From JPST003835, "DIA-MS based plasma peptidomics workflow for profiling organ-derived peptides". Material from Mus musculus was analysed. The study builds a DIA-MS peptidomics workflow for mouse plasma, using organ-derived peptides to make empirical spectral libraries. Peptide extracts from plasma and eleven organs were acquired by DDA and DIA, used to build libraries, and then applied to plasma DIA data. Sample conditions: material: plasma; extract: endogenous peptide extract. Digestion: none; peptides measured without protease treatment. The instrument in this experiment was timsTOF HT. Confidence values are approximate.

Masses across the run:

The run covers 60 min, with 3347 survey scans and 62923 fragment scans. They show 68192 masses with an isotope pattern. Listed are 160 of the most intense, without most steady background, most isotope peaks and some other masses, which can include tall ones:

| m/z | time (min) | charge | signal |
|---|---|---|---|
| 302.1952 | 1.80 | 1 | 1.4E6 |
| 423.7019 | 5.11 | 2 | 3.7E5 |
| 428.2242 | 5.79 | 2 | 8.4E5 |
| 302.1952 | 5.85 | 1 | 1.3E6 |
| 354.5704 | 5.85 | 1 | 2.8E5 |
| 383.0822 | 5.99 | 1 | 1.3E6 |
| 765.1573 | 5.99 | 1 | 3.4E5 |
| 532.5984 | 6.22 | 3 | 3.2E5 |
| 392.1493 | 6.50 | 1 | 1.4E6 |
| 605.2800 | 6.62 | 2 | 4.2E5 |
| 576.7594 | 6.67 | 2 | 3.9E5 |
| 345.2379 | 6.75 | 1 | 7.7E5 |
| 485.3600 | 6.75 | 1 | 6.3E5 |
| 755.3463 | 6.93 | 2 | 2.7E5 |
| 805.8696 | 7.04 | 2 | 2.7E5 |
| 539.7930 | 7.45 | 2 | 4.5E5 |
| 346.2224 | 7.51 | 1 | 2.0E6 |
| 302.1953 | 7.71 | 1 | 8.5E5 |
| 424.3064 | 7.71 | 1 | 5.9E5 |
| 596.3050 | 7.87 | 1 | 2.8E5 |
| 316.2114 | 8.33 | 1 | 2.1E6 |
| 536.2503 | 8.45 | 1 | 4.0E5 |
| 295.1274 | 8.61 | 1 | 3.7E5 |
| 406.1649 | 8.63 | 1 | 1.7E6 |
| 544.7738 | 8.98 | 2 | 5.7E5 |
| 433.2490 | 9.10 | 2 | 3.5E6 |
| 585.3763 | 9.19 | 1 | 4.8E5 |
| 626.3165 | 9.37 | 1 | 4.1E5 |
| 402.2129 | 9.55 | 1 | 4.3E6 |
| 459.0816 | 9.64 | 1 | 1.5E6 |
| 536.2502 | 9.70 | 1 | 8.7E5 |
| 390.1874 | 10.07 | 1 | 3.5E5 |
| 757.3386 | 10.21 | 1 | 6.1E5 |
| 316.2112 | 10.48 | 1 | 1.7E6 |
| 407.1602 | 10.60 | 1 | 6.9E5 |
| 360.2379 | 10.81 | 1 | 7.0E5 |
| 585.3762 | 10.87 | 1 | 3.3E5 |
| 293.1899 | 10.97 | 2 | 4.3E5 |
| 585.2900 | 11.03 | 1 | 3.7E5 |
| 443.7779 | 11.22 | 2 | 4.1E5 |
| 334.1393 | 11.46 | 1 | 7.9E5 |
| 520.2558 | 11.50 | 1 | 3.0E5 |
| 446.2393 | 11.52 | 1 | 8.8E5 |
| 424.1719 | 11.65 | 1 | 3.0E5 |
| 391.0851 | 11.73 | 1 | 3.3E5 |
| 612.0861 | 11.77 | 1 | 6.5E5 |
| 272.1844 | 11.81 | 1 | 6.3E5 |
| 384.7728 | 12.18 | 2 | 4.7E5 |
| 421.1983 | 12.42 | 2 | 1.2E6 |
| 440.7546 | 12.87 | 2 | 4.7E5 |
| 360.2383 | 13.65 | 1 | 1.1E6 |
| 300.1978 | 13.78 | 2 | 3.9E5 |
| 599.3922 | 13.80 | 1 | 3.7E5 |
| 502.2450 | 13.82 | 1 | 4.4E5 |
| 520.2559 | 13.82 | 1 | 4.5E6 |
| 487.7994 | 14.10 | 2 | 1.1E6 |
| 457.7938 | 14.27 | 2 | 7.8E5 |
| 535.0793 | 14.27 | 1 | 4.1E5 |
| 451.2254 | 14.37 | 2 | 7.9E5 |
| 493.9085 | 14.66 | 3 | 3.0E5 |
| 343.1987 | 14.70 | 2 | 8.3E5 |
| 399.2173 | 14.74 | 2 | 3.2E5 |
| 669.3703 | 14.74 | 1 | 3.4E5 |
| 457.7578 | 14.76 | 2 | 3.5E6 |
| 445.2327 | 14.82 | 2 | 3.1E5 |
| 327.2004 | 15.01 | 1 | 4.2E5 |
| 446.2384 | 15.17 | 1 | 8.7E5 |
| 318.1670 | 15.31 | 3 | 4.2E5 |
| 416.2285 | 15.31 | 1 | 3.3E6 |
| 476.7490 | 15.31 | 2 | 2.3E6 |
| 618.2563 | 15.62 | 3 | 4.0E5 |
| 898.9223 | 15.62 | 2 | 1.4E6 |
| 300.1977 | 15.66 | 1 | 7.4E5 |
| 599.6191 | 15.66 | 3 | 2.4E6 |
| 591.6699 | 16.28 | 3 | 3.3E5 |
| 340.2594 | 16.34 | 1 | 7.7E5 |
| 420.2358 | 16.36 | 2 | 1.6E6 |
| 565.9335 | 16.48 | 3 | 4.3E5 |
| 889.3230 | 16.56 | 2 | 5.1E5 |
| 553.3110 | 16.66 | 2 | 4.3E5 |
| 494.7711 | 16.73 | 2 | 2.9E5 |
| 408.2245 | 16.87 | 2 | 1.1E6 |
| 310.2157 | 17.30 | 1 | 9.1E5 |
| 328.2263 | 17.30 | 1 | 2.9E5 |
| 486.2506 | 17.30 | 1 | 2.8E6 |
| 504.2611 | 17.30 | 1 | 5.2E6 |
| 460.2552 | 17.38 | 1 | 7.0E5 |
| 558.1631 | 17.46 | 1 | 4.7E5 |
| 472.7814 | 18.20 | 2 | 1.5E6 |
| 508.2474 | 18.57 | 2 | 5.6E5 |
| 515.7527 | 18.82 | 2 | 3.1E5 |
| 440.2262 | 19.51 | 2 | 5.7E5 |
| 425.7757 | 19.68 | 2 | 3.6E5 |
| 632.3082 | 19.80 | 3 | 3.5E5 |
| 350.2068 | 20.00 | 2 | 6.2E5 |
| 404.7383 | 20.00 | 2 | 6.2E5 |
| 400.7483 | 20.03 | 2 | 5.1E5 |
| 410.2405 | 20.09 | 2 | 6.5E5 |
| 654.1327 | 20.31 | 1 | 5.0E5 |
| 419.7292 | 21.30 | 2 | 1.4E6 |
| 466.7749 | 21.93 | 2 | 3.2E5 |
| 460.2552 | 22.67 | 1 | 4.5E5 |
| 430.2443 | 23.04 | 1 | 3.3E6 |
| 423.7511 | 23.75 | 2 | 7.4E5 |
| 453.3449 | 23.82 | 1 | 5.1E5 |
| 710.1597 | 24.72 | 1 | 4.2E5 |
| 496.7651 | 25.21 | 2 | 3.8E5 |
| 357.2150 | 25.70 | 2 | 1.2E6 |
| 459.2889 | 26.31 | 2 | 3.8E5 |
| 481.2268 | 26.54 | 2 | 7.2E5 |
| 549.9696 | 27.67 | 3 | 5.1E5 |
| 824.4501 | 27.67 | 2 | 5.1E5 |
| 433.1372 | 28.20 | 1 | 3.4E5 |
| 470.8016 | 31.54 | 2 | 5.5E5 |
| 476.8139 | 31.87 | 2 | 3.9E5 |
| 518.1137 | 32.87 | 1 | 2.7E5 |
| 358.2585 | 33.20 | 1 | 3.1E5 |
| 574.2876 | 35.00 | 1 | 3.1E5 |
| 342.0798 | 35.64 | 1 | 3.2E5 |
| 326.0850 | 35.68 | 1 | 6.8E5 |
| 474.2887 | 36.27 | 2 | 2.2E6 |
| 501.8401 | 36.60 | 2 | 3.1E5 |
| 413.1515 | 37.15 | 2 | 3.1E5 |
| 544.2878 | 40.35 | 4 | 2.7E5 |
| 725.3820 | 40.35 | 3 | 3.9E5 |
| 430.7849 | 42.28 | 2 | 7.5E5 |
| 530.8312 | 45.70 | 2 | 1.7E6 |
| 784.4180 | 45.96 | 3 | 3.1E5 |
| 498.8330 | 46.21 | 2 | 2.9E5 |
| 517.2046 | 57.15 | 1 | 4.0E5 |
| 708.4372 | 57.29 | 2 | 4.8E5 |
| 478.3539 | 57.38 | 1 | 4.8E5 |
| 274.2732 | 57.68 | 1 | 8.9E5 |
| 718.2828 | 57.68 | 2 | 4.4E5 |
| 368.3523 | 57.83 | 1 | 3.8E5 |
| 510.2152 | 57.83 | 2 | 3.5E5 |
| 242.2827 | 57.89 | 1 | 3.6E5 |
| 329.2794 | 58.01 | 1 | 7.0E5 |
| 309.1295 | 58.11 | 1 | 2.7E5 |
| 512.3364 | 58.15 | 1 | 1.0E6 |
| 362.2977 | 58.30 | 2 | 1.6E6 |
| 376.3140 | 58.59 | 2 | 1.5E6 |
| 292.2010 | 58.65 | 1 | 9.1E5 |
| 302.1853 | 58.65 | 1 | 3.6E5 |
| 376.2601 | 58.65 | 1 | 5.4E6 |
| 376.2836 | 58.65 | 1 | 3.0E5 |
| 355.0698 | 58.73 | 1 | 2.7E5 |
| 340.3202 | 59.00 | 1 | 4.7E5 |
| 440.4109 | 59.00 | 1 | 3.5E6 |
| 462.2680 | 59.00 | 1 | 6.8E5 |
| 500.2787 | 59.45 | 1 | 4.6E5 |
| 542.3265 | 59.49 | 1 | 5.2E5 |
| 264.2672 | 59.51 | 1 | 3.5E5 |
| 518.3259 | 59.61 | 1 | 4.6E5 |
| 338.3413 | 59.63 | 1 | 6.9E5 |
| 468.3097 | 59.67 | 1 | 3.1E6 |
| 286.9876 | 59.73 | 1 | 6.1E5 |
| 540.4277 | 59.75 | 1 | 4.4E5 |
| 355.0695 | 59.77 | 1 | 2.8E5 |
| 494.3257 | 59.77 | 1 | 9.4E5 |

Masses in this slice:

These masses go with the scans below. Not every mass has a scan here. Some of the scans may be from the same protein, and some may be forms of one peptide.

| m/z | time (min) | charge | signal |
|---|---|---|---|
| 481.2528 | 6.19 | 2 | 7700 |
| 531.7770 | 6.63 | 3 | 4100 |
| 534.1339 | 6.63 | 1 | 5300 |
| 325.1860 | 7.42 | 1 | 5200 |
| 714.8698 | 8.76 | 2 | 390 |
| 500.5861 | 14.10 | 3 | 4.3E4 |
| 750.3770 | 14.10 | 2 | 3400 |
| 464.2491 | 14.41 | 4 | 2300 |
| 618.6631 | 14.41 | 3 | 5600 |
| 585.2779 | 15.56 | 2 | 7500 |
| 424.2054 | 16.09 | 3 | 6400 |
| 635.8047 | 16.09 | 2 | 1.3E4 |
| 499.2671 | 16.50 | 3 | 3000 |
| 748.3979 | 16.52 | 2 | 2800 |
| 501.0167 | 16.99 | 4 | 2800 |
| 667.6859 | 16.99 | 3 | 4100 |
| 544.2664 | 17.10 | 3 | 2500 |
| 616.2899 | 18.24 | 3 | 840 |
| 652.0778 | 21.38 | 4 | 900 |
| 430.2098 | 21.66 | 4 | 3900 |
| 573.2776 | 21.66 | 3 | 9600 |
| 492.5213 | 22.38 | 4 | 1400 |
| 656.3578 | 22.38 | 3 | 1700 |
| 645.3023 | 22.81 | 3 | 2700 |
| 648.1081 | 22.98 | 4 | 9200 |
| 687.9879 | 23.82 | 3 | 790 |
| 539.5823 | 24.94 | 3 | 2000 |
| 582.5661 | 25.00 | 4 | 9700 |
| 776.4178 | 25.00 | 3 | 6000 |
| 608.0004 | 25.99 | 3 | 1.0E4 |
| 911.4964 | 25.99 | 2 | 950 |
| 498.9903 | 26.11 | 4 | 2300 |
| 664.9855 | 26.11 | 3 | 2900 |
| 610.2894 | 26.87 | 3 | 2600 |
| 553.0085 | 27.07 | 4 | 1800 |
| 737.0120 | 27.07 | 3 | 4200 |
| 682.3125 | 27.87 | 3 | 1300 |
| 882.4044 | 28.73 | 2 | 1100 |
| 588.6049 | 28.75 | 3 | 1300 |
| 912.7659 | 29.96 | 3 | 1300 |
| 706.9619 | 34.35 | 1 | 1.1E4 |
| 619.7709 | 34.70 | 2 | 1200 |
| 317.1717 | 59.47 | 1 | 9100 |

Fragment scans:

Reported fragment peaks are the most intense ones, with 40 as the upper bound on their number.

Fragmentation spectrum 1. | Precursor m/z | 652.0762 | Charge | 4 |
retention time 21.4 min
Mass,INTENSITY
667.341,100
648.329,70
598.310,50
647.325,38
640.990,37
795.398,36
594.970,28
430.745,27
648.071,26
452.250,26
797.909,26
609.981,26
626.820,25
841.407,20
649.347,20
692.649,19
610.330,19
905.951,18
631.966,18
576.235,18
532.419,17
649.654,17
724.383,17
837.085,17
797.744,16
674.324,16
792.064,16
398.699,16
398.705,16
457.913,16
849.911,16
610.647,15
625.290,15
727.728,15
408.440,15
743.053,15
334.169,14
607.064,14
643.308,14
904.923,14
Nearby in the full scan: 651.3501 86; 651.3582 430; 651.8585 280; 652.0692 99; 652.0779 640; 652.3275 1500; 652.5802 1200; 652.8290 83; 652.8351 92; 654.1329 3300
Peak annotations: {"452.250": "y4", "667.341": "y6", "795.398": "y7", "905.951": "b16++"}
Top hit: TDYGKDLMEKAKTSEIQSQAKAY - low

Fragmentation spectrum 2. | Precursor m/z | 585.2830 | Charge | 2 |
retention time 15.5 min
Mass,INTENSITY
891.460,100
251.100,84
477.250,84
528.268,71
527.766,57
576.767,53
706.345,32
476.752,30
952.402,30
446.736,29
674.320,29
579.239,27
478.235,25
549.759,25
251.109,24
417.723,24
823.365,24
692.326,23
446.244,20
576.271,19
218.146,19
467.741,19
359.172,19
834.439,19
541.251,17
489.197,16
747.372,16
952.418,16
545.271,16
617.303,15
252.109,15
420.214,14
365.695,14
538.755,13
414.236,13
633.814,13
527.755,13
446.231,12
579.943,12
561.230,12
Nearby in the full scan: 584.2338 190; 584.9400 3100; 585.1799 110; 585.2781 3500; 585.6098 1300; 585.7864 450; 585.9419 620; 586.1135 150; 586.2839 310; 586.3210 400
Peak annotations: {"478.235": "y4", "706.345": "y6", "834.439": "y7", "417.723": "y7++", "891.460": "y8", "446.231": "y8++", "527.766": "y9++", "579.239": "b5", "692.326": "b6", "823.365": "b7", "952.402": "b8", "561.230": "b5-H2O", "674.320": "b6-H2O", "251.100": "a2", "576.271": "precursor-H2O++", "576.767": "precursor-NH3++", "414.236": "internal GKDL", "528.268": "y9++ 13C"}
Top hit: DYGKDLMEKA - high

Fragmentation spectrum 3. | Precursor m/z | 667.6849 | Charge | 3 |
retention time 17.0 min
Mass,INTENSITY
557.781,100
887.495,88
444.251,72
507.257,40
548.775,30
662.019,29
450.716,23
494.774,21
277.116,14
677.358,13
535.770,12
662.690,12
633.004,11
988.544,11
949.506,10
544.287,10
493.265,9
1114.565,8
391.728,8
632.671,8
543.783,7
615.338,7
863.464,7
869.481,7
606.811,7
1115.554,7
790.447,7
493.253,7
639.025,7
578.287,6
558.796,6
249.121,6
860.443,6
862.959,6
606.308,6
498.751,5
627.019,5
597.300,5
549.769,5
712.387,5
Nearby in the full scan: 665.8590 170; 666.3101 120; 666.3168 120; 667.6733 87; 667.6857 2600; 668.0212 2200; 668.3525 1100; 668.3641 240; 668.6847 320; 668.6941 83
Peak annotations: {"578.287": "y6", "677.358": "y7", "790.447": "y8", "887.495": "y9", "444.251": "y9++", "988.544": "y10", "494.774": "y10++", "615.338": "y12++", "862.959": "y16++", "277.116": "b2", "450.716": "b7++", "507.257": "b8++", "1114.565": "b9", "557.781": "b9++", "606.308": "b10++", "712.387": "b12++", "869.481": "b15++", "498.751": "b8-NH3++", "548.775": "b9-H2O++", "597.300": "b10-H2O++", "249.121": "a2", "662.019": "precursor-NH3+++", "606.811": "b10++ 13C", "863.464": "y16++ 13C"}
Top hit: FEKTHEQLTPLVRSAGTS - high

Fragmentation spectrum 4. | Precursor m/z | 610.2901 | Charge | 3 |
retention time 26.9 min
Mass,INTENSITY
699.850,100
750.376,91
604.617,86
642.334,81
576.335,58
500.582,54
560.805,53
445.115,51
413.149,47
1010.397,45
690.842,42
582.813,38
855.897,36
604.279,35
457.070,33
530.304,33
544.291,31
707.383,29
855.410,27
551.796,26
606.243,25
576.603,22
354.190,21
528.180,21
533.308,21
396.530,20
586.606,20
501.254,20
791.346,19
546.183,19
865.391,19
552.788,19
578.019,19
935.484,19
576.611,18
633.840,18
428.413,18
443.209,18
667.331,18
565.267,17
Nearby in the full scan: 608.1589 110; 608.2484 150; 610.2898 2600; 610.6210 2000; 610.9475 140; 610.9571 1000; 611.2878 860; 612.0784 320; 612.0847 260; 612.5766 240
Peak annotations: {"576.335": "y5", "707.383": "y6", "354.190": "y6++", "935.484": "y8", "560.805": "y10++", "642.334": "y11++", "699.850": "y12++", "750.376": "y13++", "500.582": "y13+++", "546.183": "b5", "791.346": "b14++", "855.410": "b15++", "551.796": "y10-H2O++", "690.842": "y12-H2O++", "413.149": "b4-H2O", "528.180": "b5-H2O", "604.279": "precursor-H2O+++", "604.617": "precursor-NH3+++"}
Top hit: (pyro)-QSMTDYGKDLMEKAKT - high

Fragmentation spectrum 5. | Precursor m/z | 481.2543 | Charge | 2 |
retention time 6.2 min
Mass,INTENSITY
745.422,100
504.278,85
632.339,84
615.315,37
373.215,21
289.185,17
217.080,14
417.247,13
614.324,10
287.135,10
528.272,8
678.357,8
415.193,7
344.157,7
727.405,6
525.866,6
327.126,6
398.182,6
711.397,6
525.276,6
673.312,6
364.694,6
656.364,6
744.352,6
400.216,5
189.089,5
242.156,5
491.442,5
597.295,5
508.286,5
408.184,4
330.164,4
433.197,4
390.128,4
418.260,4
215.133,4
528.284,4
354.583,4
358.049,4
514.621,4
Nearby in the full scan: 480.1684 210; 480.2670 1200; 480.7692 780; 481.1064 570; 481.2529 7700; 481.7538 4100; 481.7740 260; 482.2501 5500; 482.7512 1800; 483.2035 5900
Peak annotations: {"289.185": "y3", "417.247": "y4", "504.278": "y5", "632.339": "y6", "745.422": "y7", "373.215": "y7++", "217.080": "b2", "330.164": "b3", "673.312": "b6", "744.352": "b7", "400.216": "y4-NH3", "614.324": "y6-H2O", "615.315": "y6-NH3", "727.405": "y7-H2O", "364.694": "y7-NH3++", "189.089": "a2", "287.135": "internal SQA", "344.157": "internal QSQ", "415.193": "internal QSQA"}
Top hit: SEIQSQAKA - high

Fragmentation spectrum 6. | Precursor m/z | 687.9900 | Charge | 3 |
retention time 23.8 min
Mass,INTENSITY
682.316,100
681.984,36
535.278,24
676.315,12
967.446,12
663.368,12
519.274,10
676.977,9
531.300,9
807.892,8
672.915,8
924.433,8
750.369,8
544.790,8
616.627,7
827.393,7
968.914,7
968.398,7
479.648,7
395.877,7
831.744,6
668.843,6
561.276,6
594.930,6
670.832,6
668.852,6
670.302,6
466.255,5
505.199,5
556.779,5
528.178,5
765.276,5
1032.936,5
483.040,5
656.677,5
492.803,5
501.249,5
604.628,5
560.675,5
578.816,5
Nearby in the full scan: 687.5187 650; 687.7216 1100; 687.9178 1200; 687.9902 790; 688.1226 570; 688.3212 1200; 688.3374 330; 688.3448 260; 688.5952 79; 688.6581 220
Peak annotations: {"535.278": "y5", "663.368": "y6", "668.843": "y12++", "750.369": "y13++", "807.892": "y14++", "967.446": "y17++", "765.276": "b7-H2O", "505.199": "b9-NH3++", "681.984": "precursor-H2O+++", "682.316": "precursor-NH3+++"}
Top hit: QSMTDYGKDLMEKAKTSE - fairly high

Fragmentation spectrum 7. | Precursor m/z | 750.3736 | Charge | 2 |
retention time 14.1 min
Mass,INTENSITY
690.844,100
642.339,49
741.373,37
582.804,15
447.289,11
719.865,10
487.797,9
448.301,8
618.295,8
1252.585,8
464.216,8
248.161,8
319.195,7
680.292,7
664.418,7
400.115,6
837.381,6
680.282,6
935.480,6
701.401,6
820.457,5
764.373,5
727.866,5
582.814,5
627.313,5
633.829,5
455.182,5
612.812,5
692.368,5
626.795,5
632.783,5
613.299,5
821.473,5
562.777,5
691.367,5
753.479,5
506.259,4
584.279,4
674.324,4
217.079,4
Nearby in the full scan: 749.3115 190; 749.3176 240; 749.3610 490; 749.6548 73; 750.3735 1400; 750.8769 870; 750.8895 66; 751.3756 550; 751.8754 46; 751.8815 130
Compared with scan 4, this peptide measures about 329.12 Da lighter. Recurring here: scan 4's y8 and y11++. Moved by the same mass, divided by the ion's charge: that scan's b14++ to 626.795 (b11++ here), b15++ to 690.844 (b12++ here).
Peak annotations: {"248.161": "y2", "319.195": "y3", "447.289": "y4", "820.457": "y7", "935.480": "y8", "642.339": "y11++", "217.079": "b2", "680.292": "b6", "1252.585": "b11", "626.795": "b11++", "690.844": "b12++", "633.829": "y11-NH3++", "618.295": "b11-NH3++", "741.373": "precursor-H2O++", "464.216": "internal DYGK"}
Top hit: TDYGKDLMEKAKT - high

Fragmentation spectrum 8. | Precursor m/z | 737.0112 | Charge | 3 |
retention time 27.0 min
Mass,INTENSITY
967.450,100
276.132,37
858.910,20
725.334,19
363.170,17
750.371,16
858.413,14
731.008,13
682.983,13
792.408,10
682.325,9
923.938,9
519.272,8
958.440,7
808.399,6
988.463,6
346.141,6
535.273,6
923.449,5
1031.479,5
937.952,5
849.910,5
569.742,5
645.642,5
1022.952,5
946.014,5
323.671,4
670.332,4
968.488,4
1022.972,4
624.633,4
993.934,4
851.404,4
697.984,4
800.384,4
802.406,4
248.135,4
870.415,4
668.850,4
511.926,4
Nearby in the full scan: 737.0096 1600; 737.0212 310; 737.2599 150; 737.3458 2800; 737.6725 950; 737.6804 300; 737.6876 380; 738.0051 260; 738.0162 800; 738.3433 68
Against scan 6, the neutral mass is about 147.06 Da heavier. Recurring here: that scan's y5, y12++, y13++ and y17++.
Peak annotations: {"535.273": "y5", "792.408": "y7", "923.449": "y8", "668.850": "y12++", "750.371": "y13++", "858.413": "y15++", "923.938": "y16++", "967.450": "y17++", "276.132": "b2", "363.170": "b3", "1031.479": "b18++", "323.671": "y6-NH3++", "849.910": "y15-NH3++", "958.440": "y17-H2O++", "346.141": "b3-NH3", "1022.972": "b18-NH3++", "248.135": "a2", "731.008": "precursor-H2O+++", "858.910": "y15++ 13C"}
Top hit: FQSMTDYGKDLMEKAKTSE - high

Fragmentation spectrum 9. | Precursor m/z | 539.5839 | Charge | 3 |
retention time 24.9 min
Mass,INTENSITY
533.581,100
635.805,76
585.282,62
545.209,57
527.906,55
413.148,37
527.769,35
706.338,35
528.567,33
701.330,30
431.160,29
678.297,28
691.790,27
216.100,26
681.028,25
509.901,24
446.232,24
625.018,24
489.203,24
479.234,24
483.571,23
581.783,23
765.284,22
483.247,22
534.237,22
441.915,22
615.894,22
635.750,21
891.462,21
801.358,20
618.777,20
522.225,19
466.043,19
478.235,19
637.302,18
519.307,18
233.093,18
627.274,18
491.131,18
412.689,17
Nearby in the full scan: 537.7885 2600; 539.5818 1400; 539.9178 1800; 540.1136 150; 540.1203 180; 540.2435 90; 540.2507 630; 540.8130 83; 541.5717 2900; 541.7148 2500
Against scan 6, this peptide measures about 445.22 Da lighter. Moved by the same mass, divided by the ion's charge: that scan's y12++ to 446.232 (y8++ here), y13++ to 527.769 (y9++ here), y14++ to 585.282 (y10++ here).
Peak annotations: {"478.235": "y4", "706.338": "y6", "891.462": "y8", "446.232": "y8++", "527.769": "y9++", "585.282": "y10++", "635.805": "y11++", "701.330": "y12++", "216.100": "b2", "431.160": "b4-NH3", "545.209": "b5-H2O", "765.284": "b7-H2O", "627.274": "b11-NH3++", "691.790": "b12-NH3++", "533.581": "precursor-H2O+++", "489.203": "internal DLME"}
Top hit: QSMTDYGKDLMEKA - high

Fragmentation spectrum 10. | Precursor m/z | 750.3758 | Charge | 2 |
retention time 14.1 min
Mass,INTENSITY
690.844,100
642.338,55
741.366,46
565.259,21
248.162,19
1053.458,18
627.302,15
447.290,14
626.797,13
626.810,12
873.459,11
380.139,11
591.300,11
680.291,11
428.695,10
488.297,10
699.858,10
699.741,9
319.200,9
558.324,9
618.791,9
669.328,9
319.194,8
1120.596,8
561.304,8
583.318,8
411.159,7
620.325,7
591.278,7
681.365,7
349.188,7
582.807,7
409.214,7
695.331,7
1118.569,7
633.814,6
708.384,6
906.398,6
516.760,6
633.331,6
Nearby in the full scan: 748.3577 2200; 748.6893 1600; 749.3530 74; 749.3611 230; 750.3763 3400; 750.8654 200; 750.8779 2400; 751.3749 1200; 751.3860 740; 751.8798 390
Same precursor as scan 7 and at about the same time. Shared peaks include scan 7's b6, b11++, b12++, y2, y3, y4 and y11++.
Peak annotations: {"248.162": "y2", "319.200": "y3", "447.290": "y4", "1120.596": "y10", "642.338": "y11++", "699.858": "y12++", "380.139": "b3", "565.259": "b5", "680.291": "b6", "1053.458": "b9", "591.278": "b10++", "626.797": "b11++", "690.844": "b12++", "558.324": "y5-H2O", "633.331": "y11-H2O++", "633.814": "y11-NH3++", "906.398": "b8-H2O", "741.366": "precursor-H2O++", "349.188": "internal YGK", "627.302": "b11++ 13C"}
Top hit: TDYGKDLMEKAKT - high

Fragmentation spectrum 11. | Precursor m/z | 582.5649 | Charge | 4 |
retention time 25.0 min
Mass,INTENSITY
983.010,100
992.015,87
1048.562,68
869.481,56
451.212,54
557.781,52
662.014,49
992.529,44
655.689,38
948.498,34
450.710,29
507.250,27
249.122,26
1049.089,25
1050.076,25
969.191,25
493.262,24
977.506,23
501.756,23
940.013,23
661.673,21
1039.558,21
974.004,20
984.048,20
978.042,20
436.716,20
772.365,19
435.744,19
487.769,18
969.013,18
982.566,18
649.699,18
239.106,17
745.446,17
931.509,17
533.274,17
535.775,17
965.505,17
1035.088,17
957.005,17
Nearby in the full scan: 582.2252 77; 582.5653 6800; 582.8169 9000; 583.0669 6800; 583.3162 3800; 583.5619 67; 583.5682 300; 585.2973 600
Relative to scan 3, the neutral mass is about 326.20 Da heavier. Shared peaks include that scan's b7++, b8++, b9++ and b15++.
Peak annotations: {"772.365": "b6", "450.710": "b7++", "507.250": "b8++", "557.781": "b9++", "869.481": "b15++", "948.498": "b17++", "992.015": "b18++", "661.673": "b18+++", "1048.562": "b19++", "983.010": "b18-H2O++", "1039.558": "b19-H2O++", "249.122": "a2"}
Top hit: FEKTHEQLTPLVRSAGTSLVN - fairly high

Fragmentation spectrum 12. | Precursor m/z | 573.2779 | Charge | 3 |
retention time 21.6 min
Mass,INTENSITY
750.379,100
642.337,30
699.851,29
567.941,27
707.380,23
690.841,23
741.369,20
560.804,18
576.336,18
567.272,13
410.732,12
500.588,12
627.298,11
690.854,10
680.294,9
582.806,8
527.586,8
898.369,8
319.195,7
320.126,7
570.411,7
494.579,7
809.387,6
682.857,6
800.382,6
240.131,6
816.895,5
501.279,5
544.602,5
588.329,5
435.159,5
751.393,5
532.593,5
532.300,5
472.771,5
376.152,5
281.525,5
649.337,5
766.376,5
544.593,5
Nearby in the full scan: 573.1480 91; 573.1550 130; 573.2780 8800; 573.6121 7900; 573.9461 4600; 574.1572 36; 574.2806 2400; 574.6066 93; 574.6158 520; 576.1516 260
Against scan 10, this peptide measures about 218.07 Da heavier. Recurring here: that scan's y3, y11++ and y12++. Moved by the same mass: that scan's b6 to 898.369 (b8 here).
Peak annotations: {"319.195": "y3", "576.336": "y5", "707.380": "y6", "410.732": "y7++", "532.300": "y9++", "560.804": "y10++", "642.337": "y11++", "699.851": "y12++", "750.379": "y13++", "500.588": "y13+++", "320.126": "b3", "435.159": "b4", "898.369": "b8", "690.841": "y12-H2O++", "741.369": "y13-H2O++", "567.272": "precursor-H2O+++"}
Top hit: SMTDYGKDLMEKAKT - high

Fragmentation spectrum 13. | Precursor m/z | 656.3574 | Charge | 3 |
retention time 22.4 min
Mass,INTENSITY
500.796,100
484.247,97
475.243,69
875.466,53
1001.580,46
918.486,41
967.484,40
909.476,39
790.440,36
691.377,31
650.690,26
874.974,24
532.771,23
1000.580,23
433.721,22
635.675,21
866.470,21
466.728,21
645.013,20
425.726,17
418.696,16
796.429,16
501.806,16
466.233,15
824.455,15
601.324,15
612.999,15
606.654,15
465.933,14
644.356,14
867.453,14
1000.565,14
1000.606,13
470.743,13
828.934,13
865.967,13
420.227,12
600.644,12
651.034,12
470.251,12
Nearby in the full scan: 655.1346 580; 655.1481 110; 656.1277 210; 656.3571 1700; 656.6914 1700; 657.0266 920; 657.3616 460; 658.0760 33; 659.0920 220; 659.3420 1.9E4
Peak annotations: {"691.377": "y7", "790.440": "y8", "1000.580": "y10", "500.796": "y10++", "433.721": "b7++", "967.484": "b8", "484.247": "b8++", "532.771": "b9++", "824.455": "b15++", "874.974": "b16++", "918.486": "b17++", "796.429": "y15-NH3++", "475.243": "b8-H2O++", "865.967": "b16-H2O++", "866.470": "b16-NH3++", "909.476": "b17-H2O++", "650.690": "precursor-NH3+++"}
Top hit: EKTHEQLTPLVRSAGTSL - fairly high

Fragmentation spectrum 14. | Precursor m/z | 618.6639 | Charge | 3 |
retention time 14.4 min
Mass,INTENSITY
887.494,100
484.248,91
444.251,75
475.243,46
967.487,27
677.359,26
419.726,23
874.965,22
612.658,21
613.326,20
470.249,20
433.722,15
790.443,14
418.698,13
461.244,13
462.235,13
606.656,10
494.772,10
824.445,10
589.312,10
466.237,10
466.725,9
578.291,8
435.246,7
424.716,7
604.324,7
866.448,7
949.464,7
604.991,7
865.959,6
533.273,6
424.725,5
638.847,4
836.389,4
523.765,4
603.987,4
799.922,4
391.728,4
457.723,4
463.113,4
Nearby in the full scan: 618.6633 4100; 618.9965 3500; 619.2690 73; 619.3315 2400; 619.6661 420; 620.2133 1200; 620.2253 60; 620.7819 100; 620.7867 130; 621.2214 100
Against scan 13, this peptide measures about 113.08 Da lighter. Shared peaks include scan 13's b7++, b8, b8++, b15++ and b16++. Moved by the same mass, divided by the ion's charge: scan 13's y7 to 578.291 (y6 here), y8 to 677.359 (y7 here), y10 to 887.494 (y9 here), y10++ to 444.251 (y9++ here).
Peak annotations: {"578.291": "y6", "677.359": "y7", "790.443": "y8", "887.494": "y9", "444.251": "y9++", "494.772": "y10++", "866.448": "b7", "433.722": "b7++", "967.487": "b8", "484.248": "b8++", "589.312": "b10++", "638.847": "b11++", "824.445": "b15++", "874.965": "b16++", "435.246": "y9-H2O++", "424.716": "b7-H2O++", "949.464": "b8-H2O", "475.243": "b8-H2O++", "523.765": "b9-H2O++", "865.959": "b16-H2O++", "612.658": "precursor-H2O+++"}
Top hit: EKTHEQLTPLVRSAGTS - fairly high

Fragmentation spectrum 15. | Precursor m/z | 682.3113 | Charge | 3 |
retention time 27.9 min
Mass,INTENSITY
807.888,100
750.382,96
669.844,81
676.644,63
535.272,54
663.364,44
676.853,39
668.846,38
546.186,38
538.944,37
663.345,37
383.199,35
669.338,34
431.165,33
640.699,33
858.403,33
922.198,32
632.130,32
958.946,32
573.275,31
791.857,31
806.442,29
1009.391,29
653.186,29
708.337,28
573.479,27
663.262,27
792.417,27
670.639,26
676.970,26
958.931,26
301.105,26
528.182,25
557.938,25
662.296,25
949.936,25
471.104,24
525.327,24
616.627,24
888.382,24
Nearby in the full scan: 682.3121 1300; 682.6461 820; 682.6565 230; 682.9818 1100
Against scan 6, the neutral mass is about 17.04 Da lighter. Shared peaks include that scan's y5, y6, y12++, y13++ and y14++.
Peak annotations: {"535.272": "y5", "663.364": "y6", "792.417": "y7", "668.846": "y12++", "750.382": "y13++", "807.888": "y14++", "858.403": "y15++", "431.165": "b4", "546.186": "b5", "1009.391": "b9", "958.931": "y17-NH3++", "528.182": "b5-H2O", "676.644": "precursor-NH3+++"}
Top hit: (pyro)-QSMTDYGKDLMEKAKTSE - fairly high

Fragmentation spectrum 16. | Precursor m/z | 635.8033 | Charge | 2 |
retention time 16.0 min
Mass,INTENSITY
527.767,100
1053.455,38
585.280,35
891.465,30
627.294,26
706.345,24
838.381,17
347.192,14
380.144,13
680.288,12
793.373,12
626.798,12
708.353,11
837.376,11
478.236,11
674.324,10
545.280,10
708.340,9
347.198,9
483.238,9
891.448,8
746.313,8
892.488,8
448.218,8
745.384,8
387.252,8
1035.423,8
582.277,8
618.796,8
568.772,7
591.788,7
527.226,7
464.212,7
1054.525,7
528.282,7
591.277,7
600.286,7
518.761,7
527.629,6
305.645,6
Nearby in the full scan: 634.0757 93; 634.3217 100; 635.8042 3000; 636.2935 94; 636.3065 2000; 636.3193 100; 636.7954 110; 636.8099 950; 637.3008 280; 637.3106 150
Relative to scan 2, this peptide measures about 101.04 Da heavier. Shared peaks include that scan's y4, y6, y8 and y9++. Shifted by that mass: scan 2's b5 to 680.288 (b6 here), b6 to 793.373 (b7 here), b8 to 1053.455 (b9 here).
Peak annotations: {"347.192": "y3", "478.236": "y4", "706.345": "y6", "891.465": "y8", "1054.525": "y9", "527.767": "y9++", "585.280": "y10++", "380.144": "b3", "680.288": "b6", "793.373": "b7", "1053.455": "b9", "527.226": "b9++", "591.277": "b10++", "518.761": "y9-H2O++", "582.277": "b10-H2O++", "626.798": "precursor-H2O++", "627.294": "precursor-NH3++", "464.212": "internal DYGK"}
Top hit: TDYGKDLMEKA - high

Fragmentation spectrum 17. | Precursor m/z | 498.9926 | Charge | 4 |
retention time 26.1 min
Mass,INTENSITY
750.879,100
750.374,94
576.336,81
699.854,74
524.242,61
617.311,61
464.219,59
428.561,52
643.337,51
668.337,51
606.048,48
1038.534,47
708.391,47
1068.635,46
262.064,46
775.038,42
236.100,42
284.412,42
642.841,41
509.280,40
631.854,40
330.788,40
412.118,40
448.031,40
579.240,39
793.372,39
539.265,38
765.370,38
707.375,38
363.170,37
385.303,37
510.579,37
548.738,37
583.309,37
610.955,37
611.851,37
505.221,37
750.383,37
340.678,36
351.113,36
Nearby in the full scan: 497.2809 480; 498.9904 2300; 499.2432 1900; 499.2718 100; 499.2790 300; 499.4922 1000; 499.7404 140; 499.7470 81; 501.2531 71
Relative to scan 8, this peptide measures about 216.07 Da lighter. The peaks in common include scan 8's b3. Moved by the same mass, divided by the ion's charge: that scan's y7 to 576.336 (y5 here), y8 to 707.375 (y6 here), y15++ to 750.374 (y13++ here).
Peak annotations: {"576.336": "y5", "707.375": "y6", "428.561": "y11+++", "699.854": "y12++", "750.374": "y13++", "363.170": "b3", "750.879": "y13++ 13C"}
Top hit: FQSMTDYGKDLMEKAKT - fairly high

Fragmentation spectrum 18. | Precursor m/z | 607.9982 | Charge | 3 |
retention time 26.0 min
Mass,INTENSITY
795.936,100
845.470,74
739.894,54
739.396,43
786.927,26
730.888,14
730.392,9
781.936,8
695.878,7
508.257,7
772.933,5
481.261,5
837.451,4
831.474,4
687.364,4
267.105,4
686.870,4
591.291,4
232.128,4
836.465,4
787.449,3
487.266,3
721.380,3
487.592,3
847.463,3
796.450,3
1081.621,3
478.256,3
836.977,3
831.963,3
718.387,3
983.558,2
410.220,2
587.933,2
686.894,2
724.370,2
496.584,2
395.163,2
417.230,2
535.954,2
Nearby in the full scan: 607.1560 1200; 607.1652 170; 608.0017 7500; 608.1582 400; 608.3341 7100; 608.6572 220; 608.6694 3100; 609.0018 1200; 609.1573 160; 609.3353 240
Against scan 11, the neutral mass is about 505.26 Da lighter. Shifted by that mass, divided by the ion's charge: scan 11's b6 to 267.105 (b2 here), b17++ to 695.878 (b13++ here), b18++ to 739.396 (b14++ here), b19++ to 795.936 (b15++ here).
Peak annotations: {"232.128": "y2", "267.105": "b2", "395.163": "b3", "508.257": "b4", "410.220": "b7++", "695.878": "b13++", "739.396": "b14++", "795.936": "b15++", "845.470": "b16++", "591.291": "b5-H2O", "686.870": "b13-H2O++", "687.364": "b13-NH3++", "730.392": "b14-H2O++", "730.888": "b14-NH3++", "786.927": "b15-H2O++", "836.465": "b16-H2O++", "739.894": "b14++ 13C"}
Top hit: HEQLTPLVRSAGTSLVN - high

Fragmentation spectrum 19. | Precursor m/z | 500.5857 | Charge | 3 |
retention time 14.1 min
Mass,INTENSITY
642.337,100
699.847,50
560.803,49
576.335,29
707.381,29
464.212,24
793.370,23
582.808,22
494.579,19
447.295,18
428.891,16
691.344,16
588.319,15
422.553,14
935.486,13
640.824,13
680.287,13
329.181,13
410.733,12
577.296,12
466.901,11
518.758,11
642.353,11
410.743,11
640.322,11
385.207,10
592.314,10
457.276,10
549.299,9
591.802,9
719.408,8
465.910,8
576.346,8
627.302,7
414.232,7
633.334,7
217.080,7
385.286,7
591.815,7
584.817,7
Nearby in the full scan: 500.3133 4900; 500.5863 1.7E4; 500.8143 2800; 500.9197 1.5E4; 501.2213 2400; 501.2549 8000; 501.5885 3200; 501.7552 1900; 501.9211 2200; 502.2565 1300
Same neutral mass as scan 10, at another charge and at about the same time. Recurring here: that scan's b6, y4, y11++ and y12++.
Peak annotations: {"447.295": "y4", "576.335": "y5", "707.381": "y6", "410.733": "y7++", "935.486": "y8", "560.803": "y10++", "642.337": "y11++", "699.847": "y12++", "466.901": "y12+++", "217.080": "b2", "680.287": "b6", "793.370": "b7", "633.334": "y11-H2O++", "691.344": "y12-NH3++", "494.579": "precursor-H2O+++", "329.181": "internal EKA", "414.232": "internal GKDL", "457.276": "internal EKAK", "464.212": "internal DYGK"}
Top hit: TDYGKDLMEKAKT - high

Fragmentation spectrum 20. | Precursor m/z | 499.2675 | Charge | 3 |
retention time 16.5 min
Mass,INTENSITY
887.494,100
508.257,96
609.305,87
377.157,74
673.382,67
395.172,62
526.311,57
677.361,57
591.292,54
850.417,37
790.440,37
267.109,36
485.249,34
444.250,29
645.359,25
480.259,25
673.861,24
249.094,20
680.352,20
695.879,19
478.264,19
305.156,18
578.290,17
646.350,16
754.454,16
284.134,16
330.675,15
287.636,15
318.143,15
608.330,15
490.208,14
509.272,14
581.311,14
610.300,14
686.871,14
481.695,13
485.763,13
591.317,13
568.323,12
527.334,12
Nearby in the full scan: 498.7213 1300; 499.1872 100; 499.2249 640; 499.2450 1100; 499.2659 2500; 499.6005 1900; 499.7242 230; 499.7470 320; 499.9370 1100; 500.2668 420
Relative to scan 18, this peptide measures about 326.19 Da lighter. Recurring here: that scan's b2, b3, b4 and b13++.
Peak annotations: {"578.290": "y6", "677.361": "y7", "790.440": "y8", "887.494": "y9", "444.250": "y9++", "267.109": "b2", "395.172": "b3", "508.257": "b4", "609.305": "b5", "305.156": "b5++", "581.311": "b10++", "645.359": "b12++", "695.879": "b13++", "330.675": "y7-NH3++", "485.763": "y10-H2O++", "249.094": "b2-H2O", "377.157": "b3-H2O", "591.292": "b5-H2O", "608.330": "b11-NH3++", "686.871": "b13-H2O++", "480.259": "a4"}
Top hit: HEQLTPLVRSAGTS - high

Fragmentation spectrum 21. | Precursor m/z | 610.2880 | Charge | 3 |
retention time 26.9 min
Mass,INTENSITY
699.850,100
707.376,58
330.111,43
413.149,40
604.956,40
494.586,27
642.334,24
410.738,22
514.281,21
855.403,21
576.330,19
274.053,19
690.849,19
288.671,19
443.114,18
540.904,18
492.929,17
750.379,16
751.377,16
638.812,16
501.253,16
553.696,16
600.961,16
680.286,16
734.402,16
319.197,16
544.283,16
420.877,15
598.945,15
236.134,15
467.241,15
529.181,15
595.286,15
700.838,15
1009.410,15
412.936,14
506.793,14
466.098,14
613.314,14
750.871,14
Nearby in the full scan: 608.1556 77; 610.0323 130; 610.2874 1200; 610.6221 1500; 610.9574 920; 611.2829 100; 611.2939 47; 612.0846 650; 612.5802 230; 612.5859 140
The same precursor as scan 4 and at about the same time. The peaks in common include scan 4's b15++, y5, y6, y11++, y12++ and y13++.
Peak annotations: {"319.197": "y3", "576.330": "y5", "288.671": "y5++", "707.376": "y6", "410.738": "y7++", "642.334": "y11++", "699.850": "y12++", "750.379": "y13++", "330.111": "b3", "1009.410": "b9", "855.403": "b15++", "690.849": "y12-H2O++", "413.149": "b4-H2O"}
Top hit: (pyro)-QSMTDYGKDLMEKAKT - high

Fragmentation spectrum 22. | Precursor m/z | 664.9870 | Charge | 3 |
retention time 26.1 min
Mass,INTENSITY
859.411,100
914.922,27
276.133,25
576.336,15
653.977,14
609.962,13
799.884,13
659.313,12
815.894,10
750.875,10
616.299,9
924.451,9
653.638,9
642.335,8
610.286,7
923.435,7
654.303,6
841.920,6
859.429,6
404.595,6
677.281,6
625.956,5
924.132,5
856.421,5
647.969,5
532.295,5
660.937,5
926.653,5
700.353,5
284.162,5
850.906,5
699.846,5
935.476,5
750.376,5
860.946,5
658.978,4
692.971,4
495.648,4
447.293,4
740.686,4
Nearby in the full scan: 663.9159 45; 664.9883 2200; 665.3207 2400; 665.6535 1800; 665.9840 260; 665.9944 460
The same neutral mass as scan 17, at another charge and at about the same time. Recurring here: that scan's y5, y12++ and y13++.
Peak annotations: {"447.293": "y4", "576.336": "y5", "935.476": "y8", "532.295": "y9++", "642.335": "y11++", "699.846": "y12++", "750.376": "y13++", "815.894": "y14++", "859.411": "y15++", "923.435": "y16++", "276.133": "b2", "850.906": "y15-NH3++", "914.922": "y16-NH3++", "658.978": "precursor-H2O+++", "659.313": "precursor-NH3+++", "700.353": "y12++ 13C"}
Top hit: FQSMTDYGKDLMEKAKT - high

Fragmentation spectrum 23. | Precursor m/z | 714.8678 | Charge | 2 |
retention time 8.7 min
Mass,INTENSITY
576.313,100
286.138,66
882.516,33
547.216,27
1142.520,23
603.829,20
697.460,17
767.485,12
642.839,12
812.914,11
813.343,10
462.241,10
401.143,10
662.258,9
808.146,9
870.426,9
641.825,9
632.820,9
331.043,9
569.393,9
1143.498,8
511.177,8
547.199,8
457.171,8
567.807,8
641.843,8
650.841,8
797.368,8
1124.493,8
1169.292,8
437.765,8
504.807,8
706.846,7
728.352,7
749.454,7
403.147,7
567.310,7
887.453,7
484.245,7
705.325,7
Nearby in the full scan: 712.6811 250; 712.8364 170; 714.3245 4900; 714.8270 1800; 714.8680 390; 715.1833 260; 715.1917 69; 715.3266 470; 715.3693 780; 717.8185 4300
Peak annotations: {"547.216": "y5", "662.258": "y6", "767.485": "b7", "882.516": "b8", "576.313": "b11++", "641.825": "b12++", "567.310": "b11-H2O++", "567.807": "b11-NH3++", "632.820": "b12-H2O++"}
Top hit: ALVKRQADGPDMQ - fairly high

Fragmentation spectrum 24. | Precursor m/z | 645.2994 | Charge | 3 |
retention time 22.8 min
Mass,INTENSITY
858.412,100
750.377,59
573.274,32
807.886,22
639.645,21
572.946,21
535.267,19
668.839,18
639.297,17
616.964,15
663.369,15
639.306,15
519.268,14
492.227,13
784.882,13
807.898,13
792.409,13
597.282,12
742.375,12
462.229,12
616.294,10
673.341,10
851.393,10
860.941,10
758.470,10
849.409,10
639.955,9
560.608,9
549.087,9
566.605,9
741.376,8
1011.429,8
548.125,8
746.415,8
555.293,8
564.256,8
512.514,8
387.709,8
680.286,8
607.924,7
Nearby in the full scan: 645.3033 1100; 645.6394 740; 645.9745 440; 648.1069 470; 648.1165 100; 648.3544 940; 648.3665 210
Compared with scan 6, this peptide measures about 128.07 Da lighter. Shared peaks include that scan's y5, y6, y12++, y13++ and y14++.
Peak annotations: {"535.267": "y5", "663.369": "y6", "792.409": "y7", "462.229": "y8++", "668.839": "y12++", "750.377": "y13++", "807.886": "y14++", "858.412": "y15++", "616.294": "y16+++", "1011.429": "b9", "387.709": "y7-H2O++", "741.376": "y13-H2O++", "849.409": "y15-H2O++", "639.297": "precursor-H2O+++"}
Top hit: SMTDYGKDLMEKAKTSE - high

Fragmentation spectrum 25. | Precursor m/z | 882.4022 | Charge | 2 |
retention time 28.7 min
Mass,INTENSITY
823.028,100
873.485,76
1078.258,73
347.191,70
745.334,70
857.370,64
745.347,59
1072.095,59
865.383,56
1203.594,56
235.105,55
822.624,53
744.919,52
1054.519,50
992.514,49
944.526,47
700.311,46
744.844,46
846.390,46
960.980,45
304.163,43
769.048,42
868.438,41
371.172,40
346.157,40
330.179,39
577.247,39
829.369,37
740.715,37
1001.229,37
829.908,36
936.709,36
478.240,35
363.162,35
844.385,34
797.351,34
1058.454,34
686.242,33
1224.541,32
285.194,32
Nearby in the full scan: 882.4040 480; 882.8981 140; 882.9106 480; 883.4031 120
Compared with scan 8, the neutral mass is about 445.22 Da lighter. Recurring here: that scan's b3. Moved by the same mass, divided by the ion's charge: scan 8's y7 to 347.191 (y3 here), y17++ to 744.844 (y13++ here).
Peak annotations: {"347.191": "y3", "478.240": "y4", "1054.519": "y9", "744.844": "y13++", "363.162": "b3", "1058.454": "b9", "577.247": "b5-H2O", "700.311": "b12-H2O++", "829.369": "b14-NH3++", "745.347": "y13++ 13C"}
Top hit: FQSMTDYGKDLMEKA - fairly high

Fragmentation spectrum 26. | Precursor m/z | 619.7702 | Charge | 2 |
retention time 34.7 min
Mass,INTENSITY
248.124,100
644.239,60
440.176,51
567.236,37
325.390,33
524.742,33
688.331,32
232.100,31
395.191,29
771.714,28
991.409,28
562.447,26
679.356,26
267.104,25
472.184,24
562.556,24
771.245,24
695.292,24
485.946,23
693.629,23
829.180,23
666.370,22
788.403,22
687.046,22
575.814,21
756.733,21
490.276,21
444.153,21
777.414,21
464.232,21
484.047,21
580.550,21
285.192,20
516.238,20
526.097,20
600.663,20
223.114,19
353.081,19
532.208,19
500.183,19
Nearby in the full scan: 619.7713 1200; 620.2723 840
Peak annotations: {"248.124": "y2", "395.191": "y3", "644.239": "b6", "991.409": "b9"}
Top hit: DGPDMQSLFTQ - low

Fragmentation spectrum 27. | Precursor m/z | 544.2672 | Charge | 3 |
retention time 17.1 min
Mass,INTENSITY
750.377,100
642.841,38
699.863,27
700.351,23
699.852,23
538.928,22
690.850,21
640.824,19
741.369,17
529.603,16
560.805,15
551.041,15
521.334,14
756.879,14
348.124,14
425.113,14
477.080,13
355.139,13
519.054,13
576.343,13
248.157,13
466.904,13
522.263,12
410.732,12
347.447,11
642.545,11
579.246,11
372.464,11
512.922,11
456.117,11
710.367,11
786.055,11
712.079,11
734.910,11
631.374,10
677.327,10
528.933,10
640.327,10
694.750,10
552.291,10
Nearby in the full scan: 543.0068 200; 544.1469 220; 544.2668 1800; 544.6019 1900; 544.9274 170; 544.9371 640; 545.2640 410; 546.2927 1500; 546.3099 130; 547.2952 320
Against scan 12, the neutral mass is about 87.03 Da lighter. The peaks in common include that scan's y5, y7++, y10++, y12++ and y13++. Moved by the same mass: scan 12's b4 to 348.124 (b3 here).
Peak annotations: {"248.157": "y2", "576.343": "y5", "410.732": "y7++", "560.805": "y10++", "699.852": "y12++", "466.904": "y12+++", "750.377": "y13++", "348.124": "b3", "552.291": "y10-NH3++", "690.850": "y12-H2O++", "741.369": "y13-H2O++", "700.351": "y12++ 13C"}
Top hit: MTDYGKDLMEKAKT - high

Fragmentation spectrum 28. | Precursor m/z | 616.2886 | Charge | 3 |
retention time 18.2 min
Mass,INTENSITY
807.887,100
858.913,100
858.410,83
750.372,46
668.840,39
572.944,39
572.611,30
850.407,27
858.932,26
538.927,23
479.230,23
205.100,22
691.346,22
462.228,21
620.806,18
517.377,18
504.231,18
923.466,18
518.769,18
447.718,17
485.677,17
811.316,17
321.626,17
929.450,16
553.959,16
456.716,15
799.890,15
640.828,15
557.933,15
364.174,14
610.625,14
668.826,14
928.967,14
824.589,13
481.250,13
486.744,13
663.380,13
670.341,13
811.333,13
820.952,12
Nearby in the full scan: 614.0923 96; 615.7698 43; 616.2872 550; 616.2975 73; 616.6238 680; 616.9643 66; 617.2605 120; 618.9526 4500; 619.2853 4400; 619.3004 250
Compared with scan 24, the neutral mass is about 87.03 Da lighter. The peaks in common include that scan's y8++, y12++, y13++, y14++ and y15++.
Peak annotations: {"923.466": "y8", "462.228": "y8++", "518.769": "y9++", "668.840": "y12++", "750.372": "y13++", "807.887": "y14++", "538.927": "y14+++", "858.410": "y15++", "572.611": "y15+++", "811.333": "b7", "850.407": "b15++", "205.100": "a2", "610.625": "precursor-NH3+++", "572.944": "y15+++ 13C", "858.913": "y15++ 13C"}
Top hit: MTDYGKDLMEKAKTSE - high

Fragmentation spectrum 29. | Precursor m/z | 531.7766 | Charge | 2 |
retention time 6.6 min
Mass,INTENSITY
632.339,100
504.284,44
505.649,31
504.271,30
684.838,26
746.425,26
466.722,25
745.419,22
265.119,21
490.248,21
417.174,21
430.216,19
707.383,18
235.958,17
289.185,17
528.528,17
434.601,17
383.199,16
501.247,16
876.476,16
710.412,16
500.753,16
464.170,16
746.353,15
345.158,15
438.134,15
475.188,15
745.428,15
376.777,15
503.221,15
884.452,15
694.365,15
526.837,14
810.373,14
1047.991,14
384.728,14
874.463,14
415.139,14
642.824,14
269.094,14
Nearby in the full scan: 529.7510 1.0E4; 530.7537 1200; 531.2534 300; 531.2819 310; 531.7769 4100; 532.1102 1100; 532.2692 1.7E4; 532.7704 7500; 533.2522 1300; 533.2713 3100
Relative to scan 5, this peptide measures about 101.04 Da heavier. Recurring here: that scan's y3, y5, y6 and y7.
Peak annotations: {"289.185": "y3", "504.284": "y5", "632.339": "y6", "745.419": "y7", "874.463": "y8"}
Top hit: TSEIQSQAKA - fairly high

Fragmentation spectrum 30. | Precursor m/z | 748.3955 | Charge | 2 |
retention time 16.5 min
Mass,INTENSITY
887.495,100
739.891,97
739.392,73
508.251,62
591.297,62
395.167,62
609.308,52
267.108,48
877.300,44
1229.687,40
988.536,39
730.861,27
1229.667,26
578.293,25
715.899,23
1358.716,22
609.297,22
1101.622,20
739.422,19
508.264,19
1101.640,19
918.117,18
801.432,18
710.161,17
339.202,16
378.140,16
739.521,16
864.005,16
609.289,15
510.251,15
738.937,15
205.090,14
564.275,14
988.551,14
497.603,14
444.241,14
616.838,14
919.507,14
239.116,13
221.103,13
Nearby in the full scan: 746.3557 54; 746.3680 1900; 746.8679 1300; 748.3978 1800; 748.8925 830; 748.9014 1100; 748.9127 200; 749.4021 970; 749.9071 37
The same neutral mass as scan 20, in a different charge state and at about the same time. The peaks in common include that scan's b2, b3, b4, b5, y6 and y9.
Peak annotations: {"578.293": "y6", "887.495": "y9", "988.536": "y10", "1101.622": "y11", "1229.687": "y12", "1358.716": "y13", "267.108": "b2", "395.167": "b3", "508.251": "b4", "609.297": "b5", "616.838": "b11++", "378.140": "b3-NH3", "801.432": "b7-H2O", "239.116": "a2", "739.392": "precursor-H2O++", "739.891": "precursor-NH3++"}
Top hit: HEQLTPLVRSAGTS - high

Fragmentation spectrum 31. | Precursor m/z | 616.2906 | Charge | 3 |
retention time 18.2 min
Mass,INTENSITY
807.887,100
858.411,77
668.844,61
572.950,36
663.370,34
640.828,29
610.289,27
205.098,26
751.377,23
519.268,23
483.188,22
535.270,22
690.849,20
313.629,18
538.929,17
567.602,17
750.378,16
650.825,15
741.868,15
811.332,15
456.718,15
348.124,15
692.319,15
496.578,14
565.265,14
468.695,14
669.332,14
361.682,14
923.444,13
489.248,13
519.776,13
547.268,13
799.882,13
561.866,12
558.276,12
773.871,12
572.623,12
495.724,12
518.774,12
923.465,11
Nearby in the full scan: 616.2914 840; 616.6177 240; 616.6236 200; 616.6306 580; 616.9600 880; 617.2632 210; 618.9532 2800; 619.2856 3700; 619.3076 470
The same precursor as scan 28 and at about the same time. The peaks in common include that scan's b7, y9++, y12++, y13++, y14++, y14+++ and y15++.
Peak annotations: {"535.270": "y5", "663.370": "y6", "923.444": "y8", "518.774": "y9++", "668.844": "y12++", "750.378": "y13++", "807.887": "y14++", "538.929": "y14+++", "858.411": "y15++", "348.124": "b3", "811.332": "b7", "692.319": "b12++", "741.868": "y13-NH3++", "205.098": "a2", "610.289": "precursor-H2O+++"}
Top hit: MTDYGKDLMEKAKTSE - high

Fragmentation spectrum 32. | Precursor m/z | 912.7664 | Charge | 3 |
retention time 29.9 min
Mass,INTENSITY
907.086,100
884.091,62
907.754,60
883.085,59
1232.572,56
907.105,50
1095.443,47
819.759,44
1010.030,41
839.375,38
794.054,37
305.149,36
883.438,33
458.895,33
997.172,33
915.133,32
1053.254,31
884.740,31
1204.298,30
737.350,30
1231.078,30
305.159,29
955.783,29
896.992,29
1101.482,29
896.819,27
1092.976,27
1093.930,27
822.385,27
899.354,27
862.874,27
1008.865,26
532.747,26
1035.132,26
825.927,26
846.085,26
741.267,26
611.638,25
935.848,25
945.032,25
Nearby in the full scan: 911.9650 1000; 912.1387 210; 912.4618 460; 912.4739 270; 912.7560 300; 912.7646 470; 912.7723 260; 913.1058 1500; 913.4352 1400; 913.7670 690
Peak annotations: {"305.149": "y3", "1231.078": "y22++", "907.086": "precursor-NH3+++"}
Top hit: FQSMTDYGKDLMEKAKTSEIQSQA - low

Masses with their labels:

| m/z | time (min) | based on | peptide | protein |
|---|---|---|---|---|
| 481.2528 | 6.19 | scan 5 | SEIQSQAKA | Apoa2 |
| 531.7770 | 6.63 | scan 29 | TSEIQSQAKA | Apoa2 |
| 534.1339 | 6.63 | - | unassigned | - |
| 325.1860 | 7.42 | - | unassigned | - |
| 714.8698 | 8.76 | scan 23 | ALVKRQADGPDMQ | Apoa2 |
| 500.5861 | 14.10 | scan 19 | TDYGKDLMEKAKT | Apoa2 |
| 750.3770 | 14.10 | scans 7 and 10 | TDYGKDLMEKAKT | Apoa2 |
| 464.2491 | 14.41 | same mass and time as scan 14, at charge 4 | EKTHEQLTPLVRSAGTS | Apoa2 |
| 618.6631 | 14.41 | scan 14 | EKTHEQLTPLVRSAGTS | Apoa2 |
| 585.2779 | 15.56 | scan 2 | DYGKDLMEKA | Apoa2 |
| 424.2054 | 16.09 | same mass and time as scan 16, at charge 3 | TDYGKDLMEKA | Apoa2 |
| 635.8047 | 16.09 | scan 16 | TDYGKDLMEKA | Apoa2 |
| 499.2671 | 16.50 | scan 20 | HEQLTPLVRSAGTS | Apoa2 |
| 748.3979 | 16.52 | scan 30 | HEQLTPLVRSAGTS | Apoa2 |
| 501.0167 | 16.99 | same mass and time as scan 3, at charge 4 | FEKTHEQLTPLVRSAGTS | Apoa2 |
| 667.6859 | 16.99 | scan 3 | FEKTHEQLTPLVRSAGTS | Apoa2 |
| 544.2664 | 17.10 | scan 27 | MTDYGKDLMEKAKT | Apoa2 |
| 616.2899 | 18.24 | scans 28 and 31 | MTDYGKDLMEKAKTSE | Apoa2 |
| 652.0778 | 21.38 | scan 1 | TDYGKDLMEKAKTSEIQSQAKAY (uncertain) | Apoa2, if the peptide is right |
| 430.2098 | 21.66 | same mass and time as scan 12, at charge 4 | SMTDYGKDLMEKAKT | Apoa2 |
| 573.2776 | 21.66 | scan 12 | SMTDYGKDLMEKAKT | Apoa2 |
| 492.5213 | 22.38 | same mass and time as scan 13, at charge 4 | EKTHEQLTPLVRSAGTSL | Apoa2 |
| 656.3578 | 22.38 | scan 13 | EKTHEQLTPLVRSAGTSL | Apoa2 |
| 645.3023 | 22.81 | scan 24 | SMTDYGKDLMEKAKTSE | Apoa2 |
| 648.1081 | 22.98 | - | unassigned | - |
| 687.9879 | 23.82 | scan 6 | QSMTDYGKDLMEKAKTSE | Apoa2 |
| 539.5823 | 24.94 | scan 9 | QSMTDYGKDLMEKA | Apoa2 |
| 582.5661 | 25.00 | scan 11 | FEKTHEQLTPLVRSAGTSLVN | Apoa2 |
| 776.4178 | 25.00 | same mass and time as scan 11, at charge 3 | FEKTHEQLTPLVRSAGTSLVN | Apoa2 |
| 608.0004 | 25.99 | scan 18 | HEQLTPLVRSAGTSLVN | Apoa2 |
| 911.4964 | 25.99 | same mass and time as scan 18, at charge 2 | HEQLTPLVRSAGTSLVN | Apoa2 |
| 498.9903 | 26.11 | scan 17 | FQSMTDYGKDLMEKAKT | Apoa2 |
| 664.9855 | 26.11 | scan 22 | FQSMTDYGKDLMEKAKT | Apoa2 |
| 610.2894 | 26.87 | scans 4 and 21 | (pyro)-QSMTDYGKDLMEKAKT | Apoa2 |
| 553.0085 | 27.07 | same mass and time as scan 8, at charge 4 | FQSMTDYGKDLMEKAKTSE | Apoa2 |
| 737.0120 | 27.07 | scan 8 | FQSMTDYGKDLMEKAKTSE | Apoa2 |
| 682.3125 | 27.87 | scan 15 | (pyro)-QSMTDYGKDLMEKAKTSE | Apoa2 |
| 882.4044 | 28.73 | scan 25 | FQSMTDYGKDLMEKA | Apoa2 |
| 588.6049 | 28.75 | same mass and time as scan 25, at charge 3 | FQSMTDYGKDLMEKA | Apoa2 |
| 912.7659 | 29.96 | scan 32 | FQSMTDYGKDLMEKAKTSEIQSQA (uncertain) | Apoa2, if the peptide is right |
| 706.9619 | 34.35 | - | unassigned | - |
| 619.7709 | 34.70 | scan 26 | DGPDMQSLFTQ (only a guess) | Apoa2, if the peptide is right |
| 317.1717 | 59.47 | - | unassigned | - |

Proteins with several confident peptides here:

- Scans 2, 3, 4, 5, 6, 7, 8, 9, 10, 11, 12, 13, 14, 15, 16, 17, 18, 19, 20, 21, 22, 23, 24, 25, 27, 28, 29, 30 and 31: 22 peptides of Apolipoprotein A-II (Apoa2, P09813). These scans cover residues 19-31, 38-63 and 65-85 of its 102 residues. Scans 1, 26 and 32 may belong here too.